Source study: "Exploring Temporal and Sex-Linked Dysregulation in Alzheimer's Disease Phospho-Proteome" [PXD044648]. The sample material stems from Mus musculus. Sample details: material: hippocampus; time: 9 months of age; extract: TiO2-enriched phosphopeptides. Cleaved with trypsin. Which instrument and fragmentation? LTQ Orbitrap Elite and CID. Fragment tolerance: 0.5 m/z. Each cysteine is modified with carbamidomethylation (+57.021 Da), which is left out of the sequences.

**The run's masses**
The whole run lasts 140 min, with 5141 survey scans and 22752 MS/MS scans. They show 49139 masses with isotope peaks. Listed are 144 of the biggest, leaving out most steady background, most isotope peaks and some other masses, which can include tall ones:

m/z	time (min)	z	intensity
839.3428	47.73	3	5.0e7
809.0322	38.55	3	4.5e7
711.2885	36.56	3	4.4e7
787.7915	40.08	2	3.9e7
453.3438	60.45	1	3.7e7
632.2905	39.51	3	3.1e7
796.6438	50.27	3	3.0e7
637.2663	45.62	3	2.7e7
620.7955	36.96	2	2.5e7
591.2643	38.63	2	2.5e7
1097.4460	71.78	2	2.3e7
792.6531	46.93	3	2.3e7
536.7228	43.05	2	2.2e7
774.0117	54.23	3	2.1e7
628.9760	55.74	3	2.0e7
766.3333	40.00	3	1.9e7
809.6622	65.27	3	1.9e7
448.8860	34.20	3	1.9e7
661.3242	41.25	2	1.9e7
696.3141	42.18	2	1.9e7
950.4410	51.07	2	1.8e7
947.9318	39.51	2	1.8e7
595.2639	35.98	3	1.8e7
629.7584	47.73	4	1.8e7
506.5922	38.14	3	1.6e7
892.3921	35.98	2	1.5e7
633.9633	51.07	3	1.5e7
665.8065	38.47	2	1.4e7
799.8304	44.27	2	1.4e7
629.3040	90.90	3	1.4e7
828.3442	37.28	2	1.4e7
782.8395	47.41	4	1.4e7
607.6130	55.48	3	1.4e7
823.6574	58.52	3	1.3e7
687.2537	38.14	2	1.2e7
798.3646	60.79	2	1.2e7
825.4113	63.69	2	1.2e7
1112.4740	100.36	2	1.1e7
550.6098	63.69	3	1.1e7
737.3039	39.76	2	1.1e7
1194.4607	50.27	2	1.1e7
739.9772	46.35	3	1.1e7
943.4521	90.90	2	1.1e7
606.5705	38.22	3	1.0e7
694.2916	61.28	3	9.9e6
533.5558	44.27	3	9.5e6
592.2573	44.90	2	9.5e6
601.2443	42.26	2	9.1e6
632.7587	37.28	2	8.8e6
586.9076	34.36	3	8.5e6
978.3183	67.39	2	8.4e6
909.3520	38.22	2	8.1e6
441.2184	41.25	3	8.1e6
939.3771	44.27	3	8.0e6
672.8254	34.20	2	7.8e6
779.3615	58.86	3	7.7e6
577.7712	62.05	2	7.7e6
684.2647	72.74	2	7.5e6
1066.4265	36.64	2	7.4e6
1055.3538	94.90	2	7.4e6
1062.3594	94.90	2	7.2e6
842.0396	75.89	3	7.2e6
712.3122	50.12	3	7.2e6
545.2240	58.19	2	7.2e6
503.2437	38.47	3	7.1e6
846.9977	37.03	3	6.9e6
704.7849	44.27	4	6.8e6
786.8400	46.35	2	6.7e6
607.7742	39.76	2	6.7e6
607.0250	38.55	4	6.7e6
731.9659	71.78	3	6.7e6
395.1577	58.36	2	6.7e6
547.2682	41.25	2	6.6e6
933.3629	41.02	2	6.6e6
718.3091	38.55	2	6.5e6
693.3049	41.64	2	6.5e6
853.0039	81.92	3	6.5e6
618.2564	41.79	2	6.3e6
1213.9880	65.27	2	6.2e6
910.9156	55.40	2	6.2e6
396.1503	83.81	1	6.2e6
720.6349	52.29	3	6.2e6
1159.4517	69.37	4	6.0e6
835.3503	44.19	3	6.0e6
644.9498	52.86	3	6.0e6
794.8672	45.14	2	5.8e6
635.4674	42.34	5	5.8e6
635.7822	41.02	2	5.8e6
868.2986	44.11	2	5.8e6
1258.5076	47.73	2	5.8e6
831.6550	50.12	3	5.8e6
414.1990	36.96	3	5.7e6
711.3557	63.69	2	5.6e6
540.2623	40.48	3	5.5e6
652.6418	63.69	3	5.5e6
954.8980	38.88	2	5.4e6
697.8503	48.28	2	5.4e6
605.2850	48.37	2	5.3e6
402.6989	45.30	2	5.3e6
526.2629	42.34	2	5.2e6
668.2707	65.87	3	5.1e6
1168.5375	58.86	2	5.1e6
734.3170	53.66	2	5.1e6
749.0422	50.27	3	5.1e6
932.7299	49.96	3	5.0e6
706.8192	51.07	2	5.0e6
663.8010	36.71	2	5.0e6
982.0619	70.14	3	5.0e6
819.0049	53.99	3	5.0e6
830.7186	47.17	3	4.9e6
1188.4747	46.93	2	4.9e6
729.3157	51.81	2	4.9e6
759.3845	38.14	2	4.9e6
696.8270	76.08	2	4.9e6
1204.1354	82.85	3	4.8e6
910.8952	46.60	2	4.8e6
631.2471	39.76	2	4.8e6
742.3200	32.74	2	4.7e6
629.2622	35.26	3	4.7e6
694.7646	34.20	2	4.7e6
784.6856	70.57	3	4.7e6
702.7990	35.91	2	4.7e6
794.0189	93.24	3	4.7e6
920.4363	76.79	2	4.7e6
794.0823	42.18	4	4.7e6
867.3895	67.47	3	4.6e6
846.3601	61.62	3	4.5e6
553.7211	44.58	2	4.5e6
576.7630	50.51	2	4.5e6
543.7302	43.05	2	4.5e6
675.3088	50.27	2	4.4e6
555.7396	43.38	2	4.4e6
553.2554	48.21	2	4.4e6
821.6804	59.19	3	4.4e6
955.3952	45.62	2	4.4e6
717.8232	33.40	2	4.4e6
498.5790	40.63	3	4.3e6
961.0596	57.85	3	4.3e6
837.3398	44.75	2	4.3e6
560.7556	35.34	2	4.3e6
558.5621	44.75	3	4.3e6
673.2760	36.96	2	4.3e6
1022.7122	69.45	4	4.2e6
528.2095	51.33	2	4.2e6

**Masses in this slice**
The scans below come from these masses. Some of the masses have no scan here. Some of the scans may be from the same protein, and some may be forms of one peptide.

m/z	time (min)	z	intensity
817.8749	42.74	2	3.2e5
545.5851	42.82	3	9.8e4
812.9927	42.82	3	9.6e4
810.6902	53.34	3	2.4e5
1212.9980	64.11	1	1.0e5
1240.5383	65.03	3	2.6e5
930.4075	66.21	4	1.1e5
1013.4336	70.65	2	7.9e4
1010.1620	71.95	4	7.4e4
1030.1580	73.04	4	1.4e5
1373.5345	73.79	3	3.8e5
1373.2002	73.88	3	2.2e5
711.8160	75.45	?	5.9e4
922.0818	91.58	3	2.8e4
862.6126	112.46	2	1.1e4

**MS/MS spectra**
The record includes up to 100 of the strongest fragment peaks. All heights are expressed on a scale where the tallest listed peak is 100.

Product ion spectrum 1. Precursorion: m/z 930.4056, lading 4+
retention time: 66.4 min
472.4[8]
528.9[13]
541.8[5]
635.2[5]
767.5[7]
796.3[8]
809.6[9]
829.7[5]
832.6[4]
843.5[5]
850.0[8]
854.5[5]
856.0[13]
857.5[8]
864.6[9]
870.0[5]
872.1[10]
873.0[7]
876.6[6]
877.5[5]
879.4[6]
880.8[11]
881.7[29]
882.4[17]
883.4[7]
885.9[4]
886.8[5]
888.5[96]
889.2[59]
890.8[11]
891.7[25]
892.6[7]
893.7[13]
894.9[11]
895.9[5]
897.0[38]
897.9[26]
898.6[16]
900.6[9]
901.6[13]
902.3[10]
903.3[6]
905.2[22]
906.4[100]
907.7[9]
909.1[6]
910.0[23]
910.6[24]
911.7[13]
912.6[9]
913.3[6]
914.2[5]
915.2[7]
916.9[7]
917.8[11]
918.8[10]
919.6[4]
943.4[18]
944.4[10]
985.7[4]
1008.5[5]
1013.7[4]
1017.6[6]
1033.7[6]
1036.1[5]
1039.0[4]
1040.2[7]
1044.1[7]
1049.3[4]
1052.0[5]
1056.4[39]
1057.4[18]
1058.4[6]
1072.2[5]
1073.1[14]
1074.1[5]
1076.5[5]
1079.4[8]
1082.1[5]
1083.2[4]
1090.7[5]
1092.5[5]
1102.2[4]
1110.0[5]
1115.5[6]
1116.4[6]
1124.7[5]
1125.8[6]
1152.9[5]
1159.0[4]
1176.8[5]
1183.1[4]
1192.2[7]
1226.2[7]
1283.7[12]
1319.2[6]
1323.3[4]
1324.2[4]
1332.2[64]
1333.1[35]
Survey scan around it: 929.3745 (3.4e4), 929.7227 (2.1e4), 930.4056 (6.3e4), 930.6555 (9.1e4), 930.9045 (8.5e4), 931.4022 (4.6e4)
Identified fragments:
m/z 472.4: b8²⁺
m/z 528.9: b9²⁺
m/z 796.3: b7
m/z 888.5: y22³⁺
m/z 906.4: precursor-H3PO4⁴⁺
m/z 943.4: b8
m/z 944.4: b8 M+1
m/z 1017.6: y16²⁺
m/z 1056.4: b9
m/z 1057.4: b9 M+1
m/z 1283.7: y21²⁺
m/z 1332.2: y22²⁺
Candidate: LHESEEAFIPDDSSQYRT[+79.9663]PS[+79.9663]PGEQQQVQEVK, 0.25; LHESEEAFIPDDS[+79.9663]SQYRTPS[+79.9663]PGEQQQVQEVK, 0.25; LHESEEAFIPDDSS[+79.9663]QYRTPS[+79.9663]PGEQQQVQEVK, 0.20; LHESEEAFIPDDS[+79.9663]S[+79.9663]QYRTPSPGEQQQVQEVK, 0.05
Source protein: Small membrane A-kinase anchor protein (Q9CPS8), if the peptide is right

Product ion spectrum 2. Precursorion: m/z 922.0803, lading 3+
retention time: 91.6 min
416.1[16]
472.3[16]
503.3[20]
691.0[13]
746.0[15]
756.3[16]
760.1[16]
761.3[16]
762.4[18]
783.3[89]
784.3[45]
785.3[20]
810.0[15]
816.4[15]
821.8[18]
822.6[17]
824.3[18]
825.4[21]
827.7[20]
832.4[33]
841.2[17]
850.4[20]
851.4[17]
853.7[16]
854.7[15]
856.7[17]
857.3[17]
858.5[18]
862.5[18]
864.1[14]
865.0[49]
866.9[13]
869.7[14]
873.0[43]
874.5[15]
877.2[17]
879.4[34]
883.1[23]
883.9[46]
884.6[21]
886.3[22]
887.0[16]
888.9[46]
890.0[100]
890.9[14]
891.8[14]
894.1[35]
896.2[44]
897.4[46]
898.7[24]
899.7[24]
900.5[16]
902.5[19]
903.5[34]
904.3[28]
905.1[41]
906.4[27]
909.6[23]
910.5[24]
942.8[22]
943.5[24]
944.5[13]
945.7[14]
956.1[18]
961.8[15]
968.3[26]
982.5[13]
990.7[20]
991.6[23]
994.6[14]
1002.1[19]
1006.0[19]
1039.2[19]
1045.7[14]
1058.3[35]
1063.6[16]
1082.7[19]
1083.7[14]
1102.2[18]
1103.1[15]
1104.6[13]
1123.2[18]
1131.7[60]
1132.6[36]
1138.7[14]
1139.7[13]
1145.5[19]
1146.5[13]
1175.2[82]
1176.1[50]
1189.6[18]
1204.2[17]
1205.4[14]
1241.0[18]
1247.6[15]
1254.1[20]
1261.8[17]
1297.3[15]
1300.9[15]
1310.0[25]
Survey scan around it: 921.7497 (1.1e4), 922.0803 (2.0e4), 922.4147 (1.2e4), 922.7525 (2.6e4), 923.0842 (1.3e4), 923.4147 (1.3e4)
Identified fragments:
m/z 416.1: b3
m/z 503.3: b4
m/z 746.0: b12²⁺
m/z 756.3: b6
m/z 761.3: b13-H3PO4²⁺
m/z 783.3: y7
m/z 784.3: y7 M+1
m/z 824.3: y14²⁺
m/z 853.7: b14²⁺
m/z 862.5: b15-H3PO4²⁺
m/z 873.0: y15²⁺
m/z 943.5: y8
m/z 944.5: y8 M+1
m/z 1058.3: y9
m/z 1131.7: y19²⁺
m/z 1145.5: y10
m/z 1146.5: y10 M+1
m/z 1175.2: y20²⁺
m/z 1204.2: b21-H3PO4²⁺
Candidate: [+42.0106]-MELSPRS[+79.9663]PPEMLESDCPSPLELK, 0.95
Source protein: Dual specificity calcium/calmodulin-dependent 3',5'-cyclic nucleotide phosphodiesterase 1B (Pde1b, Q01065)

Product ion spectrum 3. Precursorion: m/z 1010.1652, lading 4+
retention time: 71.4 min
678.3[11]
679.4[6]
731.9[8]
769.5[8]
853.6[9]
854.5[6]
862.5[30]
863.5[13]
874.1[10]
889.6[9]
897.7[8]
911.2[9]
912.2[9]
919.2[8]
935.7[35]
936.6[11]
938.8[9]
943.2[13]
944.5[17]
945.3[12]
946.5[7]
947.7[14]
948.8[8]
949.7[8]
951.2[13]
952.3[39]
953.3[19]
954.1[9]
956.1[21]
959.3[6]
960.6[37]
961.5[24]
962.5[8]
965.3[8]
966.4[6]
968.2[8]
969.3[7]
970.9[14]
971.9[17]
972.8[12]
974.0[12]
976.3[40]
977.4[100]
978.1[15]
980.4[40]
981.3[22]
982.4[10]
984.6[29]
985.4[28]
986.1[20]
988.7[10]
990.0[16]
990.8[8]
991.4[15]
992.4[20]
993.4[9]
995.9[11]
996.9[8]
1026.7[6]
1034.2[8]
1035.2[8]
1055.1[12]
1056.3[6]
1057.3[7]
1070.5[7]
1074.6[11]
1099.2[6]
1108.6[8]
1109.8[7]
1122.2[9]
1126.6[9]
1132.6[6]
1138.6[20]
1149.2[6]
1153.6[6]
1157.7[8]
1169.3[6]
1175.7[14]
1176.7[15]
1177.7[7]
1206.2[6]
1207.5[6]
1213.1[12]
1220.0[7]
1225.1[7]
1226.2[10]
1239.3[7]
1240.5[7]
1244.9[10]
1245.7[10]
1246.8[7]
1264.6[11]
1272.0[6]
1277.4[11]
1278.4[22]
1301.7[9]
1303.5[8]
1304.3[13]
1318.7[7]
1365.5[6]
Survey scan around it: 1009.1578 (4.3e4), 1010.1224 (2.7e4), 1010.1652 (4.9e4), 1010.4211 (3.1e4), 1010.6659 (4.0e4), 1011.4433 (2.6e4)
Identified fragments:
m/z 862.5: y16²⁺
m/z 911.2: y8
m/z 1074.6: b11
m/z 1108.6: b21-H3PO4²⁺
m/z 1122.2: b20²⁺
m/z 1220.0: y22²⁺
m/z 1303.5: y23²⁺
m/z 1318.7: b13
Candidate: AASGITNQMSIDELS[+79.9663]PCEEEAPSSPAEDEHNQNGNLD as its M+1 isotope, 0.75
Source protein: Dual specificity calcium/calmodulin-dependent 3',5'-cyclic nucleotide phosphodiesterase 1B (Pde1b, Q01065), if the peptide is right

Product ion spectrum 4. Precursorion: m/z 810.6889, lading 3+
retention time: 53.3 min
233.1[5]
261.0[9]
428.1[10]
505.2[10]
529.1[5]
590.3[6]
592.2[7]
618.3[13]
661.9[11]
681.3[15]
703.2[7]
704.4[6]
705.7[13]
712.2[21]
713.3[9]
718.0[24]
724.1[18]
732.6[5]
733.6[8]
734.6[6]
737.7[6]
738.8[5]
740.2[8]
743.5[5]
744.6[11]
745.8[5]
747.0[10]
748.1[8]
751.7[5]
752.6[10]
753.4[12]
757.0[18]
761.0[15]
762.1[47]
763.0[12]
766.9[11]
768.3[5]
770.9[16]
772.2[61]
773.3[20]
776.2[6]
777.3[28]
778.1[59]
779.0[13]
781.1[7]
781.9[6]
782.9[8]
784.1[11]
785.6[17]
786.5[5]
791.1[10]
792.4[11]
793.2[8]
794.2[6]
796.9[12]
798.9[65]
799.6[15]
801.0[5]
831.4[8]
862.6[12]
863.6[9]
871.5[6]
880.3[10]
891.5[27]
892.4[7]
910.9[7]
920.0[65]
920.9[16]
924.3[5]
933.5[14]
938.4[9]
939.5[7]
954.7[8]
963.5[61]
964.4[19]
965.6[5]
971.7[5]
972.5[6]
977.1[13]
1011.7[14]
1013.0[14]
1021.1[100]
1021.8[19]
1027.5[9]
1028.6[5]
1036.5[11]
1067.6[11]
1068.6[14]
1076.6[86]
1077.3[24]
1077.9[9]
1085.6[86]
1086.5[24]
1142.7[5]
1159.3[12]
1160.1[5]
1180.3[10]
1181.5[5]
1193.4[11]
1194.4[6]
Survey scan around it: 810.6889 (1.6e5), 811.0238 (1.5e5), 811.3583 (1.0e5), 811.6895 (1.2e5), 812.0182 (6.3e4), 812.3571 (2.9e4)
Identified fragments:
m/z 261.0: b2
m/z 505.2: b4
m/z 529.1: y5-H3PO4
m/z 592.2: b5
m/z 661.9: y13²⁺
m/z 681.3: y22³⁺
m/z 705.7: y14²⁺
m/z 740.2: y6
m/z 743.5: y7-H3PO4
m/z 747.0: b17²⁺
m/z 757.0: y17-H3PO4²⁺
m/z 762.1: y16²⁺
m/z 778.1: precursor-H3PO4³⁺
m/z 792.4: a8
m/z 891.5: y19²⁺
m/z 920.0: y20²⁺
m/z 938.4: y8
m/z 939.5: y8 M+1
m/z 963.5: y21²⁺
m/z 1021.1: y22²⁺
m/z 1036.5: y23-H3PO4²⁺
m/z 1076.6: y23-H2O²⁺ or y9-H2O
m/z 1077.9: b23²⁺
m/z 1085.6: y23²⁺
m/z 1142.7: b24²⁺
m/z 1159.3: y24²⁺
Candidate: LFEDSGGNSGGSGGGGRPTLSS[+79.9663]PEK, 0.70; LFEDSGGNSGGSGGGGRPTLS[+79.9663]SPEK, 0.25
Source protein: SLIT and NTRK-like protein 3 (Slitrk3, Q810B9)

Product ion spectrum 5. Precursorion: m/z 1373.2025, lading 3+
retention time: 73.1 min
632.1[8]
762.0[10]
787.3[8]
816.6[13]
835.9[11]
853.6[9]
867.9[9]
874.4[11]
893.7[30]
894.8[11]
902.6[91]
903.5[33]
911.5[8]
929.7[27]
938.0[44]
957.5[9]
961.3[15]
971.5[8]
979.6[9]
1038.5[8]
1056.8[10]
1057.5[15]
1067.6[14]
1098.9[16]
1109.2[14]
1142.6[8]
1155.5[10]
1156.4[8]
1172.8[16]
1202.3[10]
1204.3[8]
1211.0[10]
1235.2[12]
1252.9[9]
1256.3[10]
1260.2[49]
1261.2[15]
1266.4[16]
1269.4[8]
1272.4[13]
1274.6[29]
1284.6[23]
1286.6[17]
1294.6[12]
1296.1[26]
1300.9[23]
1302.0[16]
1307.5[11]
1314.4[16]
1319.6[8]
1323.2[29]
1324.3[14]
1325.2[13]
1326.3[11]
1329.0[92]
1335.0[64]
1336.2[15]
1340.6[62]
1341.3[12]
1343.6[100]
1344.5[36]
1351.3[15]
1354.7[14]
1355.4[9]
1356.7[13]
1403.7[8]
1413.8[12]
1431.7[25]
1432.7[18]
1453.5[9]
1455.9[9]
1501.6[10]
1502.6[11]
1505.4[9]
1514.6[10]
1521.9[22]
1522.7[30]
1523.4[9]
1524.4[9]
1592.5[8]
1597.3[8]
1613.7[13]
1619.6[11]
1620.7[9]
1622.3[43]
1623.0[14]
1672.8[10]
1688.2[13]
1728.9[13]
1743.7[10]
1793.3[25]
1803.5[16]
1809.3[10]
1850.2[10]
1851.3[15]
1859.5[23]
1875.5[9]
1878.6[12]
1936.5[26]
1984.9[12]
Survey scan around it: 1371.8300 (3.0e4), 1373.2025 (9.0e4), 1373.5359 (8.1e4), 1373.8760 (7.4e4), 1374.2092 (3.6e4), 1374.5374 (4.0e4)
Identified fragments:
m/z 874.4: b9
m/z 902.6: y16²⁺
m/z 911.5: y8
m/z 938.0: y17²⁺
m/z 961.3: b10
m/z 1057.5: b19²⁺ or b11-NH3
m/z 1155.5: y10
m/z 1156.4: y10 M+1
m/z 1260.2: y22²⁺
m/z 1284.6: y11
m/z 1294.6: y23-H3PO4²⁺
m/z 1340.6: precursor-H3PO4³⁺
m/z 1343.6: y23²⁺
m/z 1355.4: y12
m/z 1413.8: b14-H2O
m/z 1431.7: b14
m/z 1619.6: y14
m/z 1620.7: y14 M+1
m/z 1622.3: y28²⁺
m/z 1793.3: b32²⁺
m/z 1803.5: y16
m/z 1850.2: b33²⁺ or y32-H2O²⁺
m/z 1859.5: y32²⁺
m/z 1878.6: b34²⁺
m/z 1984.9: b18
Candidate: AASGITNQMSIDELS[+79.9663]PCEEEAPSS[+79.9663]PAEDEHNQNGNLD as its M+1 isotope, 0.65; AASGITNQMSIDELS[+79.9663]PCEEEAPSS[+79.9663]PAEDEHNQNGN[+0.9840]LD, 0.20; AASGITNQMSIDELS[+79.9663]PCEEEAPS[+79.9663]SPAEDEHNQNGNLD as its M+1 isotope, 0.05; AASGITNQMSIDELS[+79.9663]PCEEEAPSS[+79.9663]PAEDEHNQN[+0.9840]GNLD, 0.05
Source protein: Dual specificity calcium/calmodulin-dependent 3',5'-cyclic nucleotide phosphodiesterase 1B (Pde1b, Q01065)

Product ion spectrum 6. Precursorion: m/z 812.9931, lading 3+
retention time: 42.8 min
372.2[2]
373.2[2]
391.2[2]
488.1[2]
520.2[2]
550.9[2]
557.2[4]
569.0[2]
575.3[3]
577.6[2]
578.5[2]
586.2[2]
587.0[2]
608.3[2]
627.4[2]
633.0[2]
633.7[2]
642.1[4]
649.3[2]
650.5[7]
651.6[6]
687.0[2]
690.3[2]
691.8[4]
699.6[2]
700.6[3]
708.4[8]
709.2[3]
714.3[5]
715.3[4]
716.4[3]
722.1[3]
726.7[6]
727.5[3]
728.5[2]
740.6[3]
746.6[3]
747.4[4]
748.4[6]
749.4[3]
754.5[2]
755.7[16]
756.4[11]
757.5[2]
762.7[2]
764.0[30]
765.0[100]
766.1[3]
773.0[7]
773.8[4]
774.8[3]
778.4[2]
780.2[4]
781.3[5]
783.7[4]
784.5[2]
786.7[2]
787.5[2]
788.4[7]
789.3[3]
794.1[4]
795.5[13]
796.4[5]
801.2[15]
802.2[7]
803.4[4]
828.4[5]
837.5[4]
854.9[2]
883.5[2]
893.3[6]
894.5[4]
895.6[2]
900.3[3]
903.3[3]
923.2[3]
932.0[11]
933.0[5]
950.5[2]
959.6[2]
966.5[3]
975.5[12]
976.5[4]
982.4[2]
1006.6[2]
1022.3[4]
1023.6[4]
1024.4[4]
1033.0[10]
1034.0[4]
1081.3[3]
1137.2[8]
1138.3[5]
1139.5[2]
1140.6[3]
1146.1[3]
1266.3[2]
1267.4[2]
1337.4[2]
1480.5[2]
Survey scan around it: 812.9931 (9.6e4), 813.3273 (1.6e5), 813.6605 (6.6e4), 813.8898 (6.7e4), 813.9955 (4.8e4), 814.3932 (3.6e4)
Identified fragments:
m/z 488.1: b5
m/z 575.3: b6
m/z 586.2: b12²⁺
m/z 708.4: b14²⁺
m/z 755.7: y20³⁺
m/z 764.0: y6
m/z 893.3: y7
m/z 894.5: y7 M+1
m/z 932.0: y16²⁺
m/z 975.5: y17²⁺
m/z 1022.3: y8
m/z 1033.0: y18²⁺
m/z 1137.2: y9
m/z 1138.3: y9 M+1
m/z 1266.3: y10
m/z 1267.4: y10 M+1
m/z 1337.4: y11
Candidate: N[+0.9840]GSLDSPGKQDAEDEEDEEDEK, 0.95
Source protein: Nuclear migration protein nudC (Nudc, O35685)

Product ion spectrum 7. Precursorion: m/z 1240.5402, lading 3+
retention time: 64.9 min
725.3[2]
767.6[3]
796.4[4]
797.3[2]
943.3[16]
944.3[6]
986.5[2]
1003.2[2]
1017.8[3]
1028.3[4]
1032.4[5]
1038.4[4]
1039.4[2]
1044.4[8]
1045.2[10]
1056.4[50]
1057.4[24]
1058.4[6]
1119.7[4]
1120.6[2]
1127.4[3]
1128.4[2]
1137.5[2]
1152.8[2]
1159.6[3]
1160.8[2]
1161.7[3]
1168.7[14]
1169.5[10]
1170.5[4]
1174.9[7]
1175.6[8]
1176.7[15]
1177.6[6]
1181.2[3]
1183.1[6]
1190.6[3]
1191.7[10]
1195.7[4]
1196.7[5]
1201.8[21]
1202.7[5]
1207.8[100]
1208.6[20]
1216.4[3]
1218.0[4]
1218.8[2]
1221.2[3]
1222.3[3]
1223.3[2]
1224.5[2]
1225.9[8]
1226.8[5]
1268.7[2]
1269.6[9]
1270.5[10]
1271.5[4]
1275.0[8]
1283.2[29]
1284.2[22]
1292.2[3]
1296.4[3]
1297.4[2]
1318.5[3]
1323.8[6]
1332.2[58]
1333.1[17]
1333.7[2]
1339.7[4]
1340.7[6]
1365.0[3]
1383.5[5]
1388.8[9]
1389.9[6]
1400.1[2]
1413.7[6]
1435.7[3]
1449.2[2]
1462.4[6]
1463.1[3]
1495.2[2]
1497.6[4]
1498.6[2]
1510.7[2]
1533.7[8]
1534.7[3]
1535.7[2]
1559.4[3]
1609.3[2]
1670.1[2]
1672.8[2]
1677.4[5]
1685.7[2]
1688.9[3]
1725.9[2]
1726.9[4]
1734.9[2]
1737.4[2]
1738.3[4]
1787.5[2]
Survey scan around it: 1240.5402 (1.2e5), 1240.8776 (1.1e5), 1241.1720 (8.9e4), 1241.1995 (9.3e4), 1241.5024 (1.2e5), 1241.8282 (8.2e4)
Identified fragments:
m/z 725.3: b6
m/z 796.4: b7
m/z 797.3: b7 M+1
m/z 943.3: b8
m/z 944.3: b8 M+1
m/z 986.5: y8
m/z 1044.4: b18-H3PO4²⁺
m/z 1056.4: b9
m/z 1057.4: b9 M+1
m/z 1168.7: y19²⁺
m/z 1176.7: b20-H3PO4²⁺
m/z 1191.7: b30³⁺
m/z 1207.8: precursor-H3PO4³⁺
m/z 1269.6: y11
m/z 1283.2: y22-H3PO4²⁺
m/z 1332.2: y22²⁺
m/z 1383.5: b12
m/z 1388.8: y23²⁺
m/z 1435.7: y13-H3PO4
m/z 1533.7: y13
m/z 1534.7: y13 M+1
Candidate: LHESEEAFIPDDSSQYRT[+79.9663]PS[+79.9663]PGEQQQVQEVK as its M+1 isotope, 0.50; LHESEEAFIPDDS[+79.9663]SQYRTPS[+79.9663]PGEQQQVQEVK as its M+1 isotope, 0.20; LHESEEAFIPDDSS[+79.9663]QYRTPS[+79.9663]PGEQQQVQEVK as its M+1 isotope, 0.15
Source protein: Small membrane A-kinase anchor protein (Q9CPS8)

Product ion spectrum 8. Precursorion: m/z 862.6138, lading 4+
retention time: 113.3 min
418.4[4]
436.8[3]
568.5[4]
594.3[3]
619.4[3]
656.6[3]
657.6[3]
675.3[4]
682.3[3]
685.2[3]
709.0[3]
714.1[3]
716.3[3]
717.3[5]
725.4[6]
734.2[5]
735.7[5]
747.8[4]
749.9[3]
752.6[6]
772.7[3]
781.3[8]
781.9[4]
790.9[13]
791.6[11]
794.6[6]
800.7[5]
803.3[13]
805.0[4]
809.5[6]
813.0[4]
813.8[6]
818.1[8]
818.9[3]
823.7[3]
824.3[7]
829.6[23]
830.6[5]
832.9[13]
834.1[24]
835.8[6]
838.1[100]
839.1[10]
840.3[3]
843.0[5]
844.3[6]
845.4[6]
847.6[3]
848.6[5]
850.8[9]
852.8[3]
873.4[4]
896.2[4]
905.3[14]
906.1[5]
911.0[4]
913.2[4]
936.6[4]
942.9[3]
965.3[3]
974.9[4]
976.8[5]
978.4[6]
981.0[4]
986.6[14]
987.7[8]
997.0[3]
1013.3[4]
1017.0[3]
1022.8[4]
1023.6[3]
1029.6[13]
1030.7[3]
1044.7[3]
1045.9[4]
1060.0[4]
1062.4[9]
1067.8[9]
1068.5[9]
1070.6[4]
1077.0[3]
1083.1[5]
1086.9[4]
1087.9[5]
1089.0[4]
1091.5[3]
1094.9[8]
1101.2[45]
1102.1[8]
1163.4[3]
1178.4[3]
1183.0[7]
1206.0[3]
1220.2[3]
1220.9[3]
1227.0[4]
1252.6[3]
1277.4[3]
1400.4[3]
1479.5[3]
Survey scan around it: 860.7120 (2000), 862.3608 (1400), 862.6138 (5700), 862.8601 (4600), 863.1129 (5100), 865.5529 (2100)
Identified fragments:
m/z 619.4: y5
m/z 790.9: b15²⁺
m/z 791.6: b16-H3PO4²⁺
m/z 829.6: b24-H3PO4³⁺
m/z 838.1: precursor-H3PO4⁴⁺
m/z 905.3: b25³⁺ or b17²⁺
m/z 978.4: y8
m/z 986.6: b27³⁺
m/z 1029.6: b28³⁺ or y27³⁺
m/z 1062.4: b20²⁺ or b11-H3PO4
m/z 1067.8: b29³⁺
m/z 1101.2: b30³⁺
Candidate: CGSGPVHIS[+79.9663]GQHLVAVEEDAESEDEDEEDVK as its M+1 isotope, 0.50; CGS[+79.9663]GPVHISGQHLVAVEEDAESEDEDEEDVK as its M+1 isotope, 0.45
Source protein: Nucleophosmin (Npm1, Q61937)

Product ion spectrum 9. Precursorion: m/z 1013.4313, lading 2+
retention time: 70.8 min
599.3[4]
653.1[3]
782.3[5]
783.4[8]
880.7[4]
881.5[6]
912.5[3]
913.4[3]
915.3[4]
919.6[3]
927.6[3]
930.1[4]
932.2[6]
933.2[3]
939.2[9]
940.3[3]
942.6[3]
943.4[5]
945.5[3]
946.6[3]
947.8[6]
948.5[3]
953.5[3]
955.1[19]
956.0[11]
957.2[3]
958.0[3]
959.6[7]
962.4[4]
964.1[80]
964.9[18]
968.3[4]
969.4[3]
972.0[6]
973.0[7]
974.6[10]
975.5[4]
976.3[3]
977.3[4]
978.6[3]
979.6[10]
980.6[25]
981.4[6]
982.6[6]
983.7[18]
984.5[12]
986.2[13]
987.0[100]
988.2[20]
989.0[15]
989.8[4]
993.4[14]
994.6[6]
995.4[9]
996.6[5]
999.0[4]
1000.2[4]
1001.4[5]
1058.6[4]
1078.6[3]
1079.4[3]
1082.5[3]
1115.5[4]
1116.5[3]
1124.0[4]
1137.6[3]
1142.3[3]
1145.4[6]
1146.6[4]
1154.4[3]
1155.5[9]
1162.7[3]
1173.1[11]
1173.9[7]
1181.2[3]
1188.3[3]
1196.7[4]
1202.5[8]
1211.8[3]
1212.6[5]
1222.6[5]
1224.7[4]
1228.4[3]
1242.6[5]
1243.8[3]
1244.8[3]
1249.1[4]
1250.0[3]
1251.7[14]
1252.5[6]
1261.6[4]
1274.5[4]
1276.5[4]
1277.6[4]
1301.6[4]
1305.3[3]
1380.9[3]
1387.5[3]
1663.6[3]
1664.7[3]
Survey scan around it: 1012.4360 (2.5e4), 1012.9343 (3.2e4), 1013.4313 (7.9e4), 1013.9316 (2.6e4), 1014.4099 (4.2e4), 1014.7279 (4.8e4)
Identified fragments:
m/z 599.3: y5
m/z 782.3: b7-H3PO4
m/z 783.4: y7
m/z 943.4: y8
m/z 964.1: precursor-H3PO4²⁺
m/z 984.5: b9-H3PO4
m/z 1058.6: y9
m/z 1082.5: b9
m/z 1274.5: y11
Candidate: S[+79.9663]PPEM[+15.9949]LESDCPSPLELK as its M+1 isotope, 0.80
Source protein: Dual specificity calcium/calmodulin-dependent 3',5'-cyclic nucleotide phosphodiesterase 1B (Pde1b, Q01065), if the peptide is right

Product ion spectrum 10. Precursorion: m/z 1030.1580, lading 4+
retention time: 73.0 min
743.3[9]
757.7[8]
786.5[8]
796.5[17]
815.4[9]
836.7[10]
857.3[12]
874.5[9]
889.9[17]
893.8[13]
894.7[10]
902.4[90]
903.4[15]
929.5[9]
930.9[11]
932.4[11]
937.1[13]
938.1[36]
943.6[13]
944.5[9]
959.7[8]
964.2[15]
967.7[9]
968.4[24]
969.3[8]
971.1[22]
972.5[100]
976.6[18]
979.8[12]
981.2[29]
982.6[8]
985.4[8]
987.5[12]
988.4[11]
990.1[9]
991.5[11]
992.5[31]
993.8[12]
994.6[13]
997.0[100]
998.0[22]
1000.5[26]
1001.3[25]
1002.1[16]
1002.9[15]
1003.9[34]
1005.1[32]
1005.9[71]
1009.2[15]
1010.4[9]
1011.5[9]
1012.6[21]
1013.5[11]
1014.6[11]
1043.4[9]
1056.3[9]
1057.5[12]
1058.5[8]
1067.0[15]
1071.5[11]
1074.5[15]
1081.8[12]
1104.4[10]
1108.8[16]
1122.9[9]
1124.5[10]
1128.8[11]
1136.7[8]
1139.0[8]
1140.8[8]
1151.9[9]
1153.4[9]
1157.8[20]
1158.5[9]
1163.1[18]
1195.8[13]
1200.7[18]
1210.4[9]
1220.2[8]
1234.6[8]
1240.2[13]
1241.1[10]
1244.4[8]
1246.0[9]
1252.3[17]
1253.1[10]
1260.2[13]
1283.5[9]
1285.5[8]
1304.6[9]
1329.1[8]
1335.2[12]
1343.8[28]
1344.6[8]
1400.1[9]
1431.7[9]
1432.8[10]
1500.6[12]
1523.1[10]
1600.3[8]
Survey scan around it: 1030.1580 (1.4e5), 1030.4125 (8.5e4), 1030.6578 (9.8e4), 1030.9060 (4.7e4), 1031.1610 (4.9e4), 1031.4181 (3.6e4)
Identified fragments:
m/z 743.3: b8
m/z 874.5: b9
m/z 902.4: y16²⁺
m/z 938.1: y17²⁺
m/z 1057.5: b19²⁺ or b11-NH3
m/z 1067.0: y19²⁺
m/z 1074.5: b11
m/z 1200.7: b23-H3PO4²⁺
m/z 1260.2: y22²⁺
m/z 1343.8: y23²⁺
m/z 1400.1: y24²⁺
m/z 1431.7: b14
m/z 1432.8: b27-H3PO4²⁺
m/z 1500.6: b15-H3PO4
Candidate: AASGITNQMSIDELS[+79.9663]PCEEEAPSS[+79.9663]PAEDEHNQNGNLD as its M+1 isotope, 0.70; AASGITNQMSIDELS[+79.9663]PCEEEAPS[+79.9663]SPAEDEHNQNGNLD as its M+1 isotope, 0.10; AASGITNQMSIDELS[+79.9663]PCEEEAPS[+79.9663]SPAEDEHNQN[+0.9840]GNLD, 0.05
Source protein: Dual specificity calcium/calmodulin-dependent 3',5'-cyclic nucleotide phosphodiesterase 1B (Pde1b, Q01065)

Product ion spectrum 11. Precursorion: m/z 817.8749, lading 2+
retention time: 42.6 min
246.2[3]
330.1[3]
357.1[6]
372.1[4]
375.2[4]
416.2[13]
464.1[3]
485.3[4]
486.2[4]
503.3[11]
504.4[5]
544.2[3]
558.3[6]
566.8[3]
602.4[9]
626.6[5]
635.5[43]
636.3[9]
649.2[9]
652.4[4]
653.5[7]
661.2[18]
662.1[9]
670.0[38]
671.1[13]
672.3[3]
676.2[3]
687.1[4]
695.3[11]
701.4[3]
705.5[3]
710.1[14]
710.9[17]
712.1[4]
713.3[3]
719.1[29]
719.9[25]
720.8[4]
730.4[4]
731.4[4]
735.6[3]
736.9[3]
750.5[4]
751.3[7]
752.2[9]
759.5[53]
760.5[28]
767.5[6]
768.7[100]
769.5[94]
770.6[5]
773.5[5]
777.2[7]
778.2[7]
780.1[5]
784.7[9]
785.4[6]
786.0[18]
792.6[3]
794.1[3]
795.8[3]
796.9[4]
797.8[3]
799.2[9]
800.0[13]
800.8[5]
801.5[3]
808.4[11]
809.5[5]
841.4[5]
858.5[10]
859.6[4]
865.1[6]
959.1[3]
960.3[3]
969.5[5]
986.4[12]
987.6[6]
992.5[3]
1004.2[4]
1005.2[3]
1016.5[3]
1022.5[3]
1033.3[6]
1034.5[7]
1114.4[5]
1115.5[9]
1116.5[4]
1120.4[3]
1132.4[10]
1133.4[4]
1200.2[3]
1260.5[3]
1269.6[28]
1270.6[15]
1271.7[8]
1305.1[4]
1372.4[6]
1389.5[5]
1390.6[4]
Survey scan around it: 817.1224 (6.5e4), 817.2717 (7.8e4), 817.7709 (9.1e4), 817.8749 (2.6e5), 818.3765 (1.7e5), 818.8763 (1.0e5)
Identified fragments:
m/z 246.2: y2
m/z 375.2: y3
m/z 503.3: y4
m/z 558.3: y9²⁺
m/z 602.4: y5
m/z 635.5: y11²⁺
m/z 649.2: b6
m/z 670.0: y12-H3PO4²⁺
m/z 713.3: y6-NH3
m/z 719.1: y12²⁺
m/z 730.4: y6
m/z 768.7: precursor-H3PO4²⁺
m/z 777.2: b7
m/z 841.4: y7-NH3
m/z 858.5: y7
m/z 859.6: y7 M+1
m/z 969.5: y8-NH3
m/z 986.4: y8
m/z 987.6: y8 M+1
m/z 1033.3: b9
m/z 1034.5: b10-H3PO4
m/z 1114.4: b10-H2O
m/z 1115.5: y9
m/z 1116.5: y9 M+1
m/z 1132.4: b10
m/z 1133.4: b10 M+1
m/z 1260.5: b11
m/z 1269.6: y11
m/z 1270.6: y11 M+1
m/z 1372.4: b12-NH3
m/z 1389.5: b12
Candidate: TPS[+79.9663]PGEQQQVQEVK, 0.98
Source protein: Small membrane A-kinase anchor protein (Q9CPS8)

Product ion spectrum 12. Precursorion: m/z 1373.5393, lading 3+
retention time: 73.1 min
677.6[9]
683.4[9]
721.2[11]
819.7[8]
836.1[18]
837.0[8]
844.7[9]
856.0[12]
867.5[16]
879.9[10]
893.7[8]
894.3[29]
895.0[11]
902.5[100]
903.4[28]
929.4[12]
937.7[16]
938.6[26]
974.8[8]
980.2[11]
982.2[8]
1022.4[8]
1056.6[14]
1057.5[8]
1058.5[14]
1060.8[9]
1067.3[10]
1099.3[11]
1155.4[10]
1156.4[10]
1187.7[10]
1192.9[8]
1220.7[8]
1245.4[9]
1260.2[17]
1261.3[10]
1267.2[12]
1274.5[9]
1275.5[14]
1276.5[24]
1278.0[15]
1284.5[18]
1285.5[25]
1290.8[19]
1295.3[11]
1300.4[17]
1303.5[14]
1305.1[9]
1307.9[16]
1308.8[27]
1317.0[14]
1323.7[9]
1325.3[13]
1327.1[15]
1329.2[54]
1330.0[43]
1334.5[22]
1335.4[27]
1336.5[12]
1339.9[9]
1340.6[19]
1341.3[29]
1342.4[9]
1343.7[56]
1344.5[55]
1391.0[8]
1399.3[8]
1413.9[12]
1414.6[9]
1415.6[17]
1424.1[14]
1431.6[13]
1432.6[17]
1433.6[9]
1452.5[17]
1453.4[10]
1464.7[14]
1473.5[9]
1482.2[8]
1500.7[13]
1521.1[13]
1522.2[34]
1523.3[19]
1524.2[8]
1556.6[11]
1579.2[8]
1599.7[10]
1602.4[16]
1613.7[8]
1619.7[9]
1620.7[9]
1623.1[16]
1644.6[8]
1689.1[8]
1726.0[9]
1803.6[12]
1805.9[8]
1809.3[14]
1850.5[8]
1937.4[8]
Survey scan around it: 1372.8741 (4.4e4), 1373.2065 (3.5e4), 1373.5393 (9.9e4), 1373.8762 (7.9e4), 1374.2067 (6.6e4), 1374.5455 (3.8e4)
Identified fragments:
m/z 902.5: y16²⁺
m/z 1022.4: y9-H2O
m/z 1056.6: b11-H2O
m/z 1155.4: y10
m/z 1260.2: y22²⁺
m/z 1284.5: y11
m/z 1340.6: precursor-H3PO4³⁺
m/z 1343.7: y23²⁺
m/z 1431.6: b14
m/z 1432.6: b27-H3PO4²⁺
m/z 1452.5: y13
m/z 1453.4: y13 M+1
m/z 1464.7: y25²⁺
m/z 1500.7: b15-H3PO4
m/z 1522.2: y26²⁺
m/z 1619.7: y14
m/z 1620.7: y14 M+1
m/z 1803.6: y16
Candidate: AASGITNQMSIDELS[+79.9663]PCEEEAPSS[+79.9663]PAEDEHNQNGNLD as its M+2 isotope, 0.65; AASGITNQMSIDELS[+79.9663]PCEEEAPSS[+79.9663]PAEDEHNQN[+0.9840]GNLD as its M+1 isotope, 0.10; AASGITNQMSIDELS[+79.9663]PCEEEAPS[+79.9663]SPAEDEHNQNGNLD as its M+2 isotope, 0.05
Source protein: Dual specificity calcium/calmodulin-dependent 3',5'-cyclic nucleotide phosphodiesterase 1B (Pde1b, Q01065), if the peptide is right

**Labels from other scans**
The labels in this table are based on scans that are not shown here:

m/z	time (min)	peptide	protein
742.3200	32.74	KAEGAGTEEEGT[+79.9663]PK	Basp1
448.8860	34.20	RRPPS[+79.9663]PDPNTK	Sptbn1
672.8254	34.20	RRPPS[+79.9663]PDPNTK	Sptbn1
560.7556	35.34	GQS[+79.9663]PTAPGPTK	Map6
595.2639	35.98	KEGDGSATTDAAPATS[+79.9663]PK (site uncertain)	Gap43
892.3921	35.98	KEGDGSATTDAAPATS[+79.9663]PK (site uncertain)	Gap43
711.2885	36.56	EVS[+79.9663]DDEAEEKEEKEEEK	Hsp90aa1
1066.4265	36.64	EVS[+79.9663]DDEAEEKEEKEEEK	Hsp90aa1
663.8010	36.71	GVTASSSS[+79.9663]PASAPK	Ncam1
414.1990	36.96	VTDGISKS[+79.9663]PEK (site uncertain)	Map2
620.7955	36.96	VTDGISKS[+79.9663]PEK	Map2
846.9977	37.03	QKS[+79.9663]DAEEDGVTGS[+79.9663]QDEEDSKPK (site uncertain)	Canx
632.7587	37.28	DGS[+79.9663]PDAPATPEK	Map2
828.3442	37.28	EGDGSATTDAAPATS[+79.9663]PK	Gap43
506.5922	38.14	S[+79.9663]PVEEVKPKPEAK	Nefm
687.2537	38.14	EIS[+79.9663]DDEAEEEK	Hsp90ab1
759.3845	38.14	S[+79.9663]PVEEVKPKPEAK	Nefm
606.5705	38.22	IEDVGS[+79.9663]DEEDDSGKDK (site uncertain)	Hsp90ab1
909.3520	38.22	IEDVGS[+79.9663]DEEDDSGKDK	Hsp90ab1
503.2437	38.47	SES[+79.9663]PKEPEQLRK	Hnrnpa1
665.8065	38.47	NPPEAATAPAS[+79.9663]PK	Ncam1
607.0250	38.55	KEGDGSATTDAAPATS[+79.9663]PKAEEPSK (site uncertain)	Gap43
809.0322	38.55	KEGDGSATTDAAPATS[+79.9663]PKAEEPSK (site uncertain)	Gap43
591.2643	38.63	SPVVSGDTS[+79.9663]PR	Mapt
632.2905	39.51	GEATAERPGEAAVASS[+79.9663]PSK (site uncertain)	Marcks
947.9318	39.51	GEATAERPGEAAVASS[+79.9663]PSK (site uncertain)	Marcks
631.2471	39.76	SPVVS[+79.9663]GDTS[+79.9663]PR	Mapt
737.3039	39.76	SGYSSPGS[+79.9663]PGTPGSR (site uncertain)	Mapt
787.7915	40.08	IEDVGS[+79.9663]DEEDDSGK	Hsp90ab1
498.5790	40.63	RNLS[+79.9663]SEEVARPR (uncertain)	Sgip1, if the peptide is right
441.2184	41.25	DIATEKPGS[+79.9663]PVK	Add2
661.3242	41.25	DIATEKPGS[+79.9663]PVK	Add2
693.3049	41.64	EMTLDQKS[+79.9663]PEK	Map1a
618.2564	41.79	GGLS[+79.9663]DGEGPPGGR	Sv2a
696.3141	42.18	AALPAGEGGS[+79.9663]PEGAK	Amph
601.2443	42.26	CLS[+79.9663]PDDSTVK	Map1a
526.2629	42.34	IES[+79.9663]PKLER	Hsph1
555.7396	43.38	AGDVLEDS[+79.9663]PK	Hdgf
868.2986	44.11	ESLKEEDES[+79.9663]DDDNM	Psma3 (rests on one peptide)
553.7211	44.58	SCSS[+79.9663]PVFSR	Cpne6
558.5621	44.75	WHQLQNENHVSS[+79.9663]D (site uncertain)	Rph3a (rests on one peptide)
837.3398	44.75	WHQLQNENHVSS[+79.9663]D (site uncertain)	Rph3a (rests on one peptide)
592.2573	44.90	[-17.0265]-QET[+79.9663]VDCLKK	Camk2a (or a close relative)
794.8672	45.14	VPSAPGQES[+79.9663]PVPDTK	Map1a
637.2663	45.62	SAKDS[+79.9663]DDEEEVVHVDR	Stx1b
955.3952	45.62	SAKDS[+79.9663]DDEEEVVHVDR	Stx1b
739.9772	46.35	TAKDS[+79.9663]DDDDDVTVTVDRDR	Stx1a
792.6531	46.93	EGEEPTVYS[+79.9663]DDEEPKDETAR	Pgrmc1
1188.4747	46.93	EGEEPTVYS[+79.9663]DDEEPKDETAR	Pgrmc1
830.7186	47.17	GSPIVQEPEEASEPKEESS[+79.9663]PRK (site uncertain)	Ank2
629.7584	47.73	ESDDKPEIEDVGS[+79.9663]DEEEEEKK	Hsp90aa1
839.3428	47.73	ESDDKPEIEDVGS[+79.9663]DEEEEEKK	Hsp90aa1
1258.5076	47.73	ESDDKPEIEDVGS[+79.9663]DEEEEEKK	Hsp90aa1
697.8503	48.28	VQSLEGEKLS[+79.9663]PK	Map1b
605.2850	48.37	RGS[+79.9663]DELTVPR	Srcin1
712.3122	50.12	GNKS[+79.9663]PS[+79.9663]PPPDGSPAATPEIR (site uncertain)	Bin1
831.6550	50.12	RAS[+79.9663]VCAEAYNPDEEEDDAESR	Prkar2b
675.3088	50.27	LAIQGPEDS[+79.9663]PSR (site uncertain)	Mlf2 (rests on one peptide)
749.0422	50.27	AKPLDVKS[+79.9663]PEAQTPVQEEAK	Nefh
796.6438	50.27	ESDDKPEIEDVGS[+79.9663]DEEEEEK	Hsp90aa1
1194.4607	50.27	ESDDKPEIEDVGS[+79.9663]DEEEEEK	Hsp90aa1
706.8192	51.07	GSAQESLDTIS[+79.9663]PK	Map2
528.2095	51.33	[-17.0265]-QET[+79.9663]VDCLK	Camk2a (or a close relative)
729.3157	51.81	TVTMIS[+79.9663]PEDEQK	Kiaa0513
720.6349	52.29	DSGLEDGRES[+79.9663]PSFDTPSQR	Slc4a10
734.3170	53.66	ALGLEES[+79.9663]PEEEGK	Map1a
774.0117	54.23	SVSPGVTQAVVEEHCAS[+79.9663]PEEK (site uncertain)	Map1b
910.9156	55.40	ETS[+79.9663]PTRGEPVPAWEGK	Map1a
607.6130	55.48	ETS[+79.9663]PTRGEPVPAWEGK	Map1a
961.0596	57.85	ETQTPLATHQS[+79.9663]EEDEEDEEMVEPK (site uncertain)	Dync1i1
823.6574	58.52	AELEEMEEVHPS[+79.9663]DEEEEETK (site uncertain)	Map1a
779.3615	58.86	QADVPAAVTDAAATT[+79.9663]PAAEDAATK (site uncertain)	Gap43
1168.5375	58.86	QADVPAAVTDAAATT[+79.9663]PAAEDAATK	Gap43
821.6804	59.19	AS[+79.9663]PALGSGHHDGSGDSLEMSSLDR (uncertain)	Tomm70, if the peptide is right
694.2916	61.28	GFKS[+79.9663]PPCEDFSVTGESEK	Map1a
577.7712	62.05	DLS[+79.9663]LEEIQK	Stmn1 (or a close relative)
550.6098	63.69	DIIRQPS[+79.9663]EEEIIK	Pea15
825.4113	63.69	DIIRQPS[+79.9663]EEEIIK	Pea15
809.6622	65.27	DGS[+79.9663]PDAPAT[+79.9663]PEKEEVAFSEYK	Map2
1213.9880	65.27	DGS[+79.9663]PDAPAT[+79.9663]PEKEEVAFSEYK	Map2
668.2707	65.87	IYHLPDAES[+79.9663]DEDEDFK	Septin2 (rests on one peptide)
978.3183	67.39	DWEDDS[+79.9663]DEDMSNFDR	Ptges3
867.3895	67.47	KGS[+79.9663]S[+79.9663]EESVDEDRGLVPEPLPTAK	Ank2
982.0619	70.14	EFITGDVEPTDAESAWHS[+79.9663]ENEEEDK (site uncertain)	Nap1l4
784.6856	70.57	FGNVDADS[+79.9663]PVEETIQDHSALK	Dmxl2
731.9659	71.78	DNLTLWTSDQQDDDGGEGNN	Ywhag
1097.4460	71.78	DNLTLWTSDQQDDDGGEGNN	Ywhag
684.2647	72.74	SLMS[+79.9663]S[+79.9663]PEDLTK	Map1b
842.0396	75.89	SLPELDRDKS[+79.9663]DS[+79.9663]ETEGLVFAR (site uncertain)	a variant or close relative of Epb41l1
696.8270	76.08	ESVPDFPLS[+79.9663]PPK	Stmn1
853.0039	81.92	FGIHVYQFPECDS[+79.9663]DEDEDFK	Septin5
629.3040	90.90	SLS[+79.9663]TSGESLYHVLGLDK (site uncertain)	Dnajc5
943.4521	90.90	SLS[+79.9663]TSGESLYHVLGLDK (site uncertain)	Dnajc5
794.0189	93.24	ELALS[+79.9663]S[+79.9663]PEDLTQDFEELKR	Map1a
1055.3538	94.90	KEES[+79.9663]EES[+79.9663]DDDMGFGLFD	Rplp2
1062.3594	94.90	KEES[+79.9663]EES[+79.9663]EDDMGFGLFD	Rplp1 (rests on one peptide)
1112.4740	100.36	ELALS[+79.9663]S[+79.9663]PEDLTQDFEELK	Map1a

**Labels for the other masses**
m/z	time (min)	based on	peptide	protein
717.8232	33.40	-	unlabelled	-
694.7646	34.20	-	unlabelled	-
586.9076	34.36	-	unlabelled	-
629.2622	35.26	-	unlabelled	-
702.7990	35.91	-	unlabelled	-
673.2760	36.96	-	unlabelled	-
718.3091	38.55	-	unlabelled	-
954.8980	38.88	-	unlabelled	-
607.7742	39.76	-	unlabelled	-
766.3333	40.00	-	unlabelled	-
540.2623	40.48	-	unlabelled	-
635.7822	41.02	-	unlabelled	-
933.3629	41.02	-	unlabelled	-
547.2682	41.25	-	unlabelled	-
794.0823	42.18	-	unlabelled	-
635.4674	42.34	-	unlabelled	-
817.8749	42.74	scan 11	TPS[+79.9663]PGEQQQVQEVK	Small membrane A-kinase anchor protein (Q9CPS8)
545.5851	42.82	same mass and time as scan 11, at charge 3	TPS[+79.9663]PGEQQQVQEVK	Small membrane A-kinase anchor protein (Q9CPS8)
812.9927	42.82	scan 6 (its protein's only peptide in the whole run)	N[+0.9840]GSLDSPGKQDAEDEEDEEDEK	Nudc (rests on one peptide)
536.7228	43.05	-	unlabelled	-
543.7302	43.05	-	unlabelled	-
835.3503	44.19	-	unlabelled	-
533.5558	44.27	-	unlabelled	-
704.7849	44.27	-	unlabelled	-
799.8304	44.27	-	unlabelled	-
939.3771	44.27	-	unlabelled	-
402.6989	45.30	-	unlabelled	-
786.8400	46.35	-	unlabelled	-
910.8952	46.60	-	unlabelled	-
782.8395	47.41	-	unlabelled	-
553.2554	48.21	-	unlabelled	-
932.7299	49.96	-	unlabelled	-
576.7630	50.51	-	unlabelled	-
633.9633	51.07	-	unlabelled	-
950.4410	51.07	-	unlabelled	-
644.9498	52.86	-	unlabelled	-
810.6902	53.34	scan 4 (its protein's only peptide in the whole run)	LFEDSGGNSGGSGGGGRPTLSS[+79.9663]PEK (site uncertain)	Slitrk3 (rests on one peptide)
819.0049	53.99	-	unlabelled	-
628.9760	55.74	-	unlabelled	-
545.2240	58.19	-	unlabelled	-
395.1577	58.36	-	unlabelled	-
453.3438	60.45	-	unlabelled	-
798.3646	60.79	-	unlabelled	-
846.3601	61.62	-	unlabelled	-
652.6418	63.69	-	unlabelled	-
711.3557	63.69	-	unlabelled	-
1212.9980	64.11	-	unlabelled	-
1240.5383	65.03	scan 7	LHESEEAFIPDDSSQYRT[+79.9663]PS[+79.9663]PGEQQQVQEVK as its M+1 isotope (site uncertain)	Small membrane A-kinase anchor protein (Q9CPS8)
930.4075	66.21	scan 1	LHESEEAFIPDDSSQYRT[+79.9663]PS[+79.9663]PGEQQQVQEVK (only a guess)	Small membrane A-kinase anchor protein (Q9CPS8), if the peptide is right
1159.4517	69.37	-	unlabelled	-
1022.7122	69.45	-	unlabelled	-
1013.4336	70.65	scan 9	S[+79.9663]PPEM[+15.9949]LESDCPSPLELK as its M+1 isotope (uncertain)	Pde1b, if the peptide is right
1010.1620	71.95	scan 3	AASGITNQMSIDELS[+79.9663]PCEEEAPSSPAEDEHNQNGNLD as its M+1 isotope (uncertain)	Pde1b, if the peptide is right
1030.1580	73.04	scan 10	AASGITNQMSIDELS[+79.9663]PCEEEAPSS[+79.9663]PAEDEHNQNGNLD as its M+1 isotope (modification uncertain)	Pde1b
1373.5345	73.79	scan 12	AASGITNQMSIDELS[+79.9663]PCEEEAPSS[+79.9663]PAEDEHNQNGNLD as its M+2 isotope (uncertain)	Pde1b, if the peptide is right
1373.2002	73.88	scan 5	AASGITNQMSIDELS[+79.9663]PCEEEAPSS[+79.9663]PAEDEHNQNGNLD as its M+1 isotope (modification uncertain)	Pde1b
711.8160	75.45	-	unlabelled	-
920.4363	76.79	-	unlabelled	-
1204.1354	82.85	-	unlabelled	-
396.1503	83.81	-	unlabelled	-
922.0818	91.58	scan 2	[+42.0106]-MELSPRS[+79.9663]PPEMLESDCPSPLELK	Pde1b
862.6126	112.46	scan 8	CGSGPVHIS[+79.9663]GQHLVAVEEDAESEDEDEEDVK as its M+1 isotope (site uncertain)	Npm1

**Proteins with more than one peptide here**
- Scans 2, 5 and 10: 2 peptides of Dual specificity calcium/calmodulin-dependent 3',5'-cyclic nucleotide phosphodiesterase 1B (Pde1b, Q01065). These scans cover residues 1-23 and 499-535 of its 535 residues. Scans 3, 9 and 12 may belong here too.
- Scans 7 and 11: 2 peptides of Small membrane A-kinase anchor protein (Q9CPS8). These scans cover residues 21-51 of its 106 residues. Scan 1 may belong here too.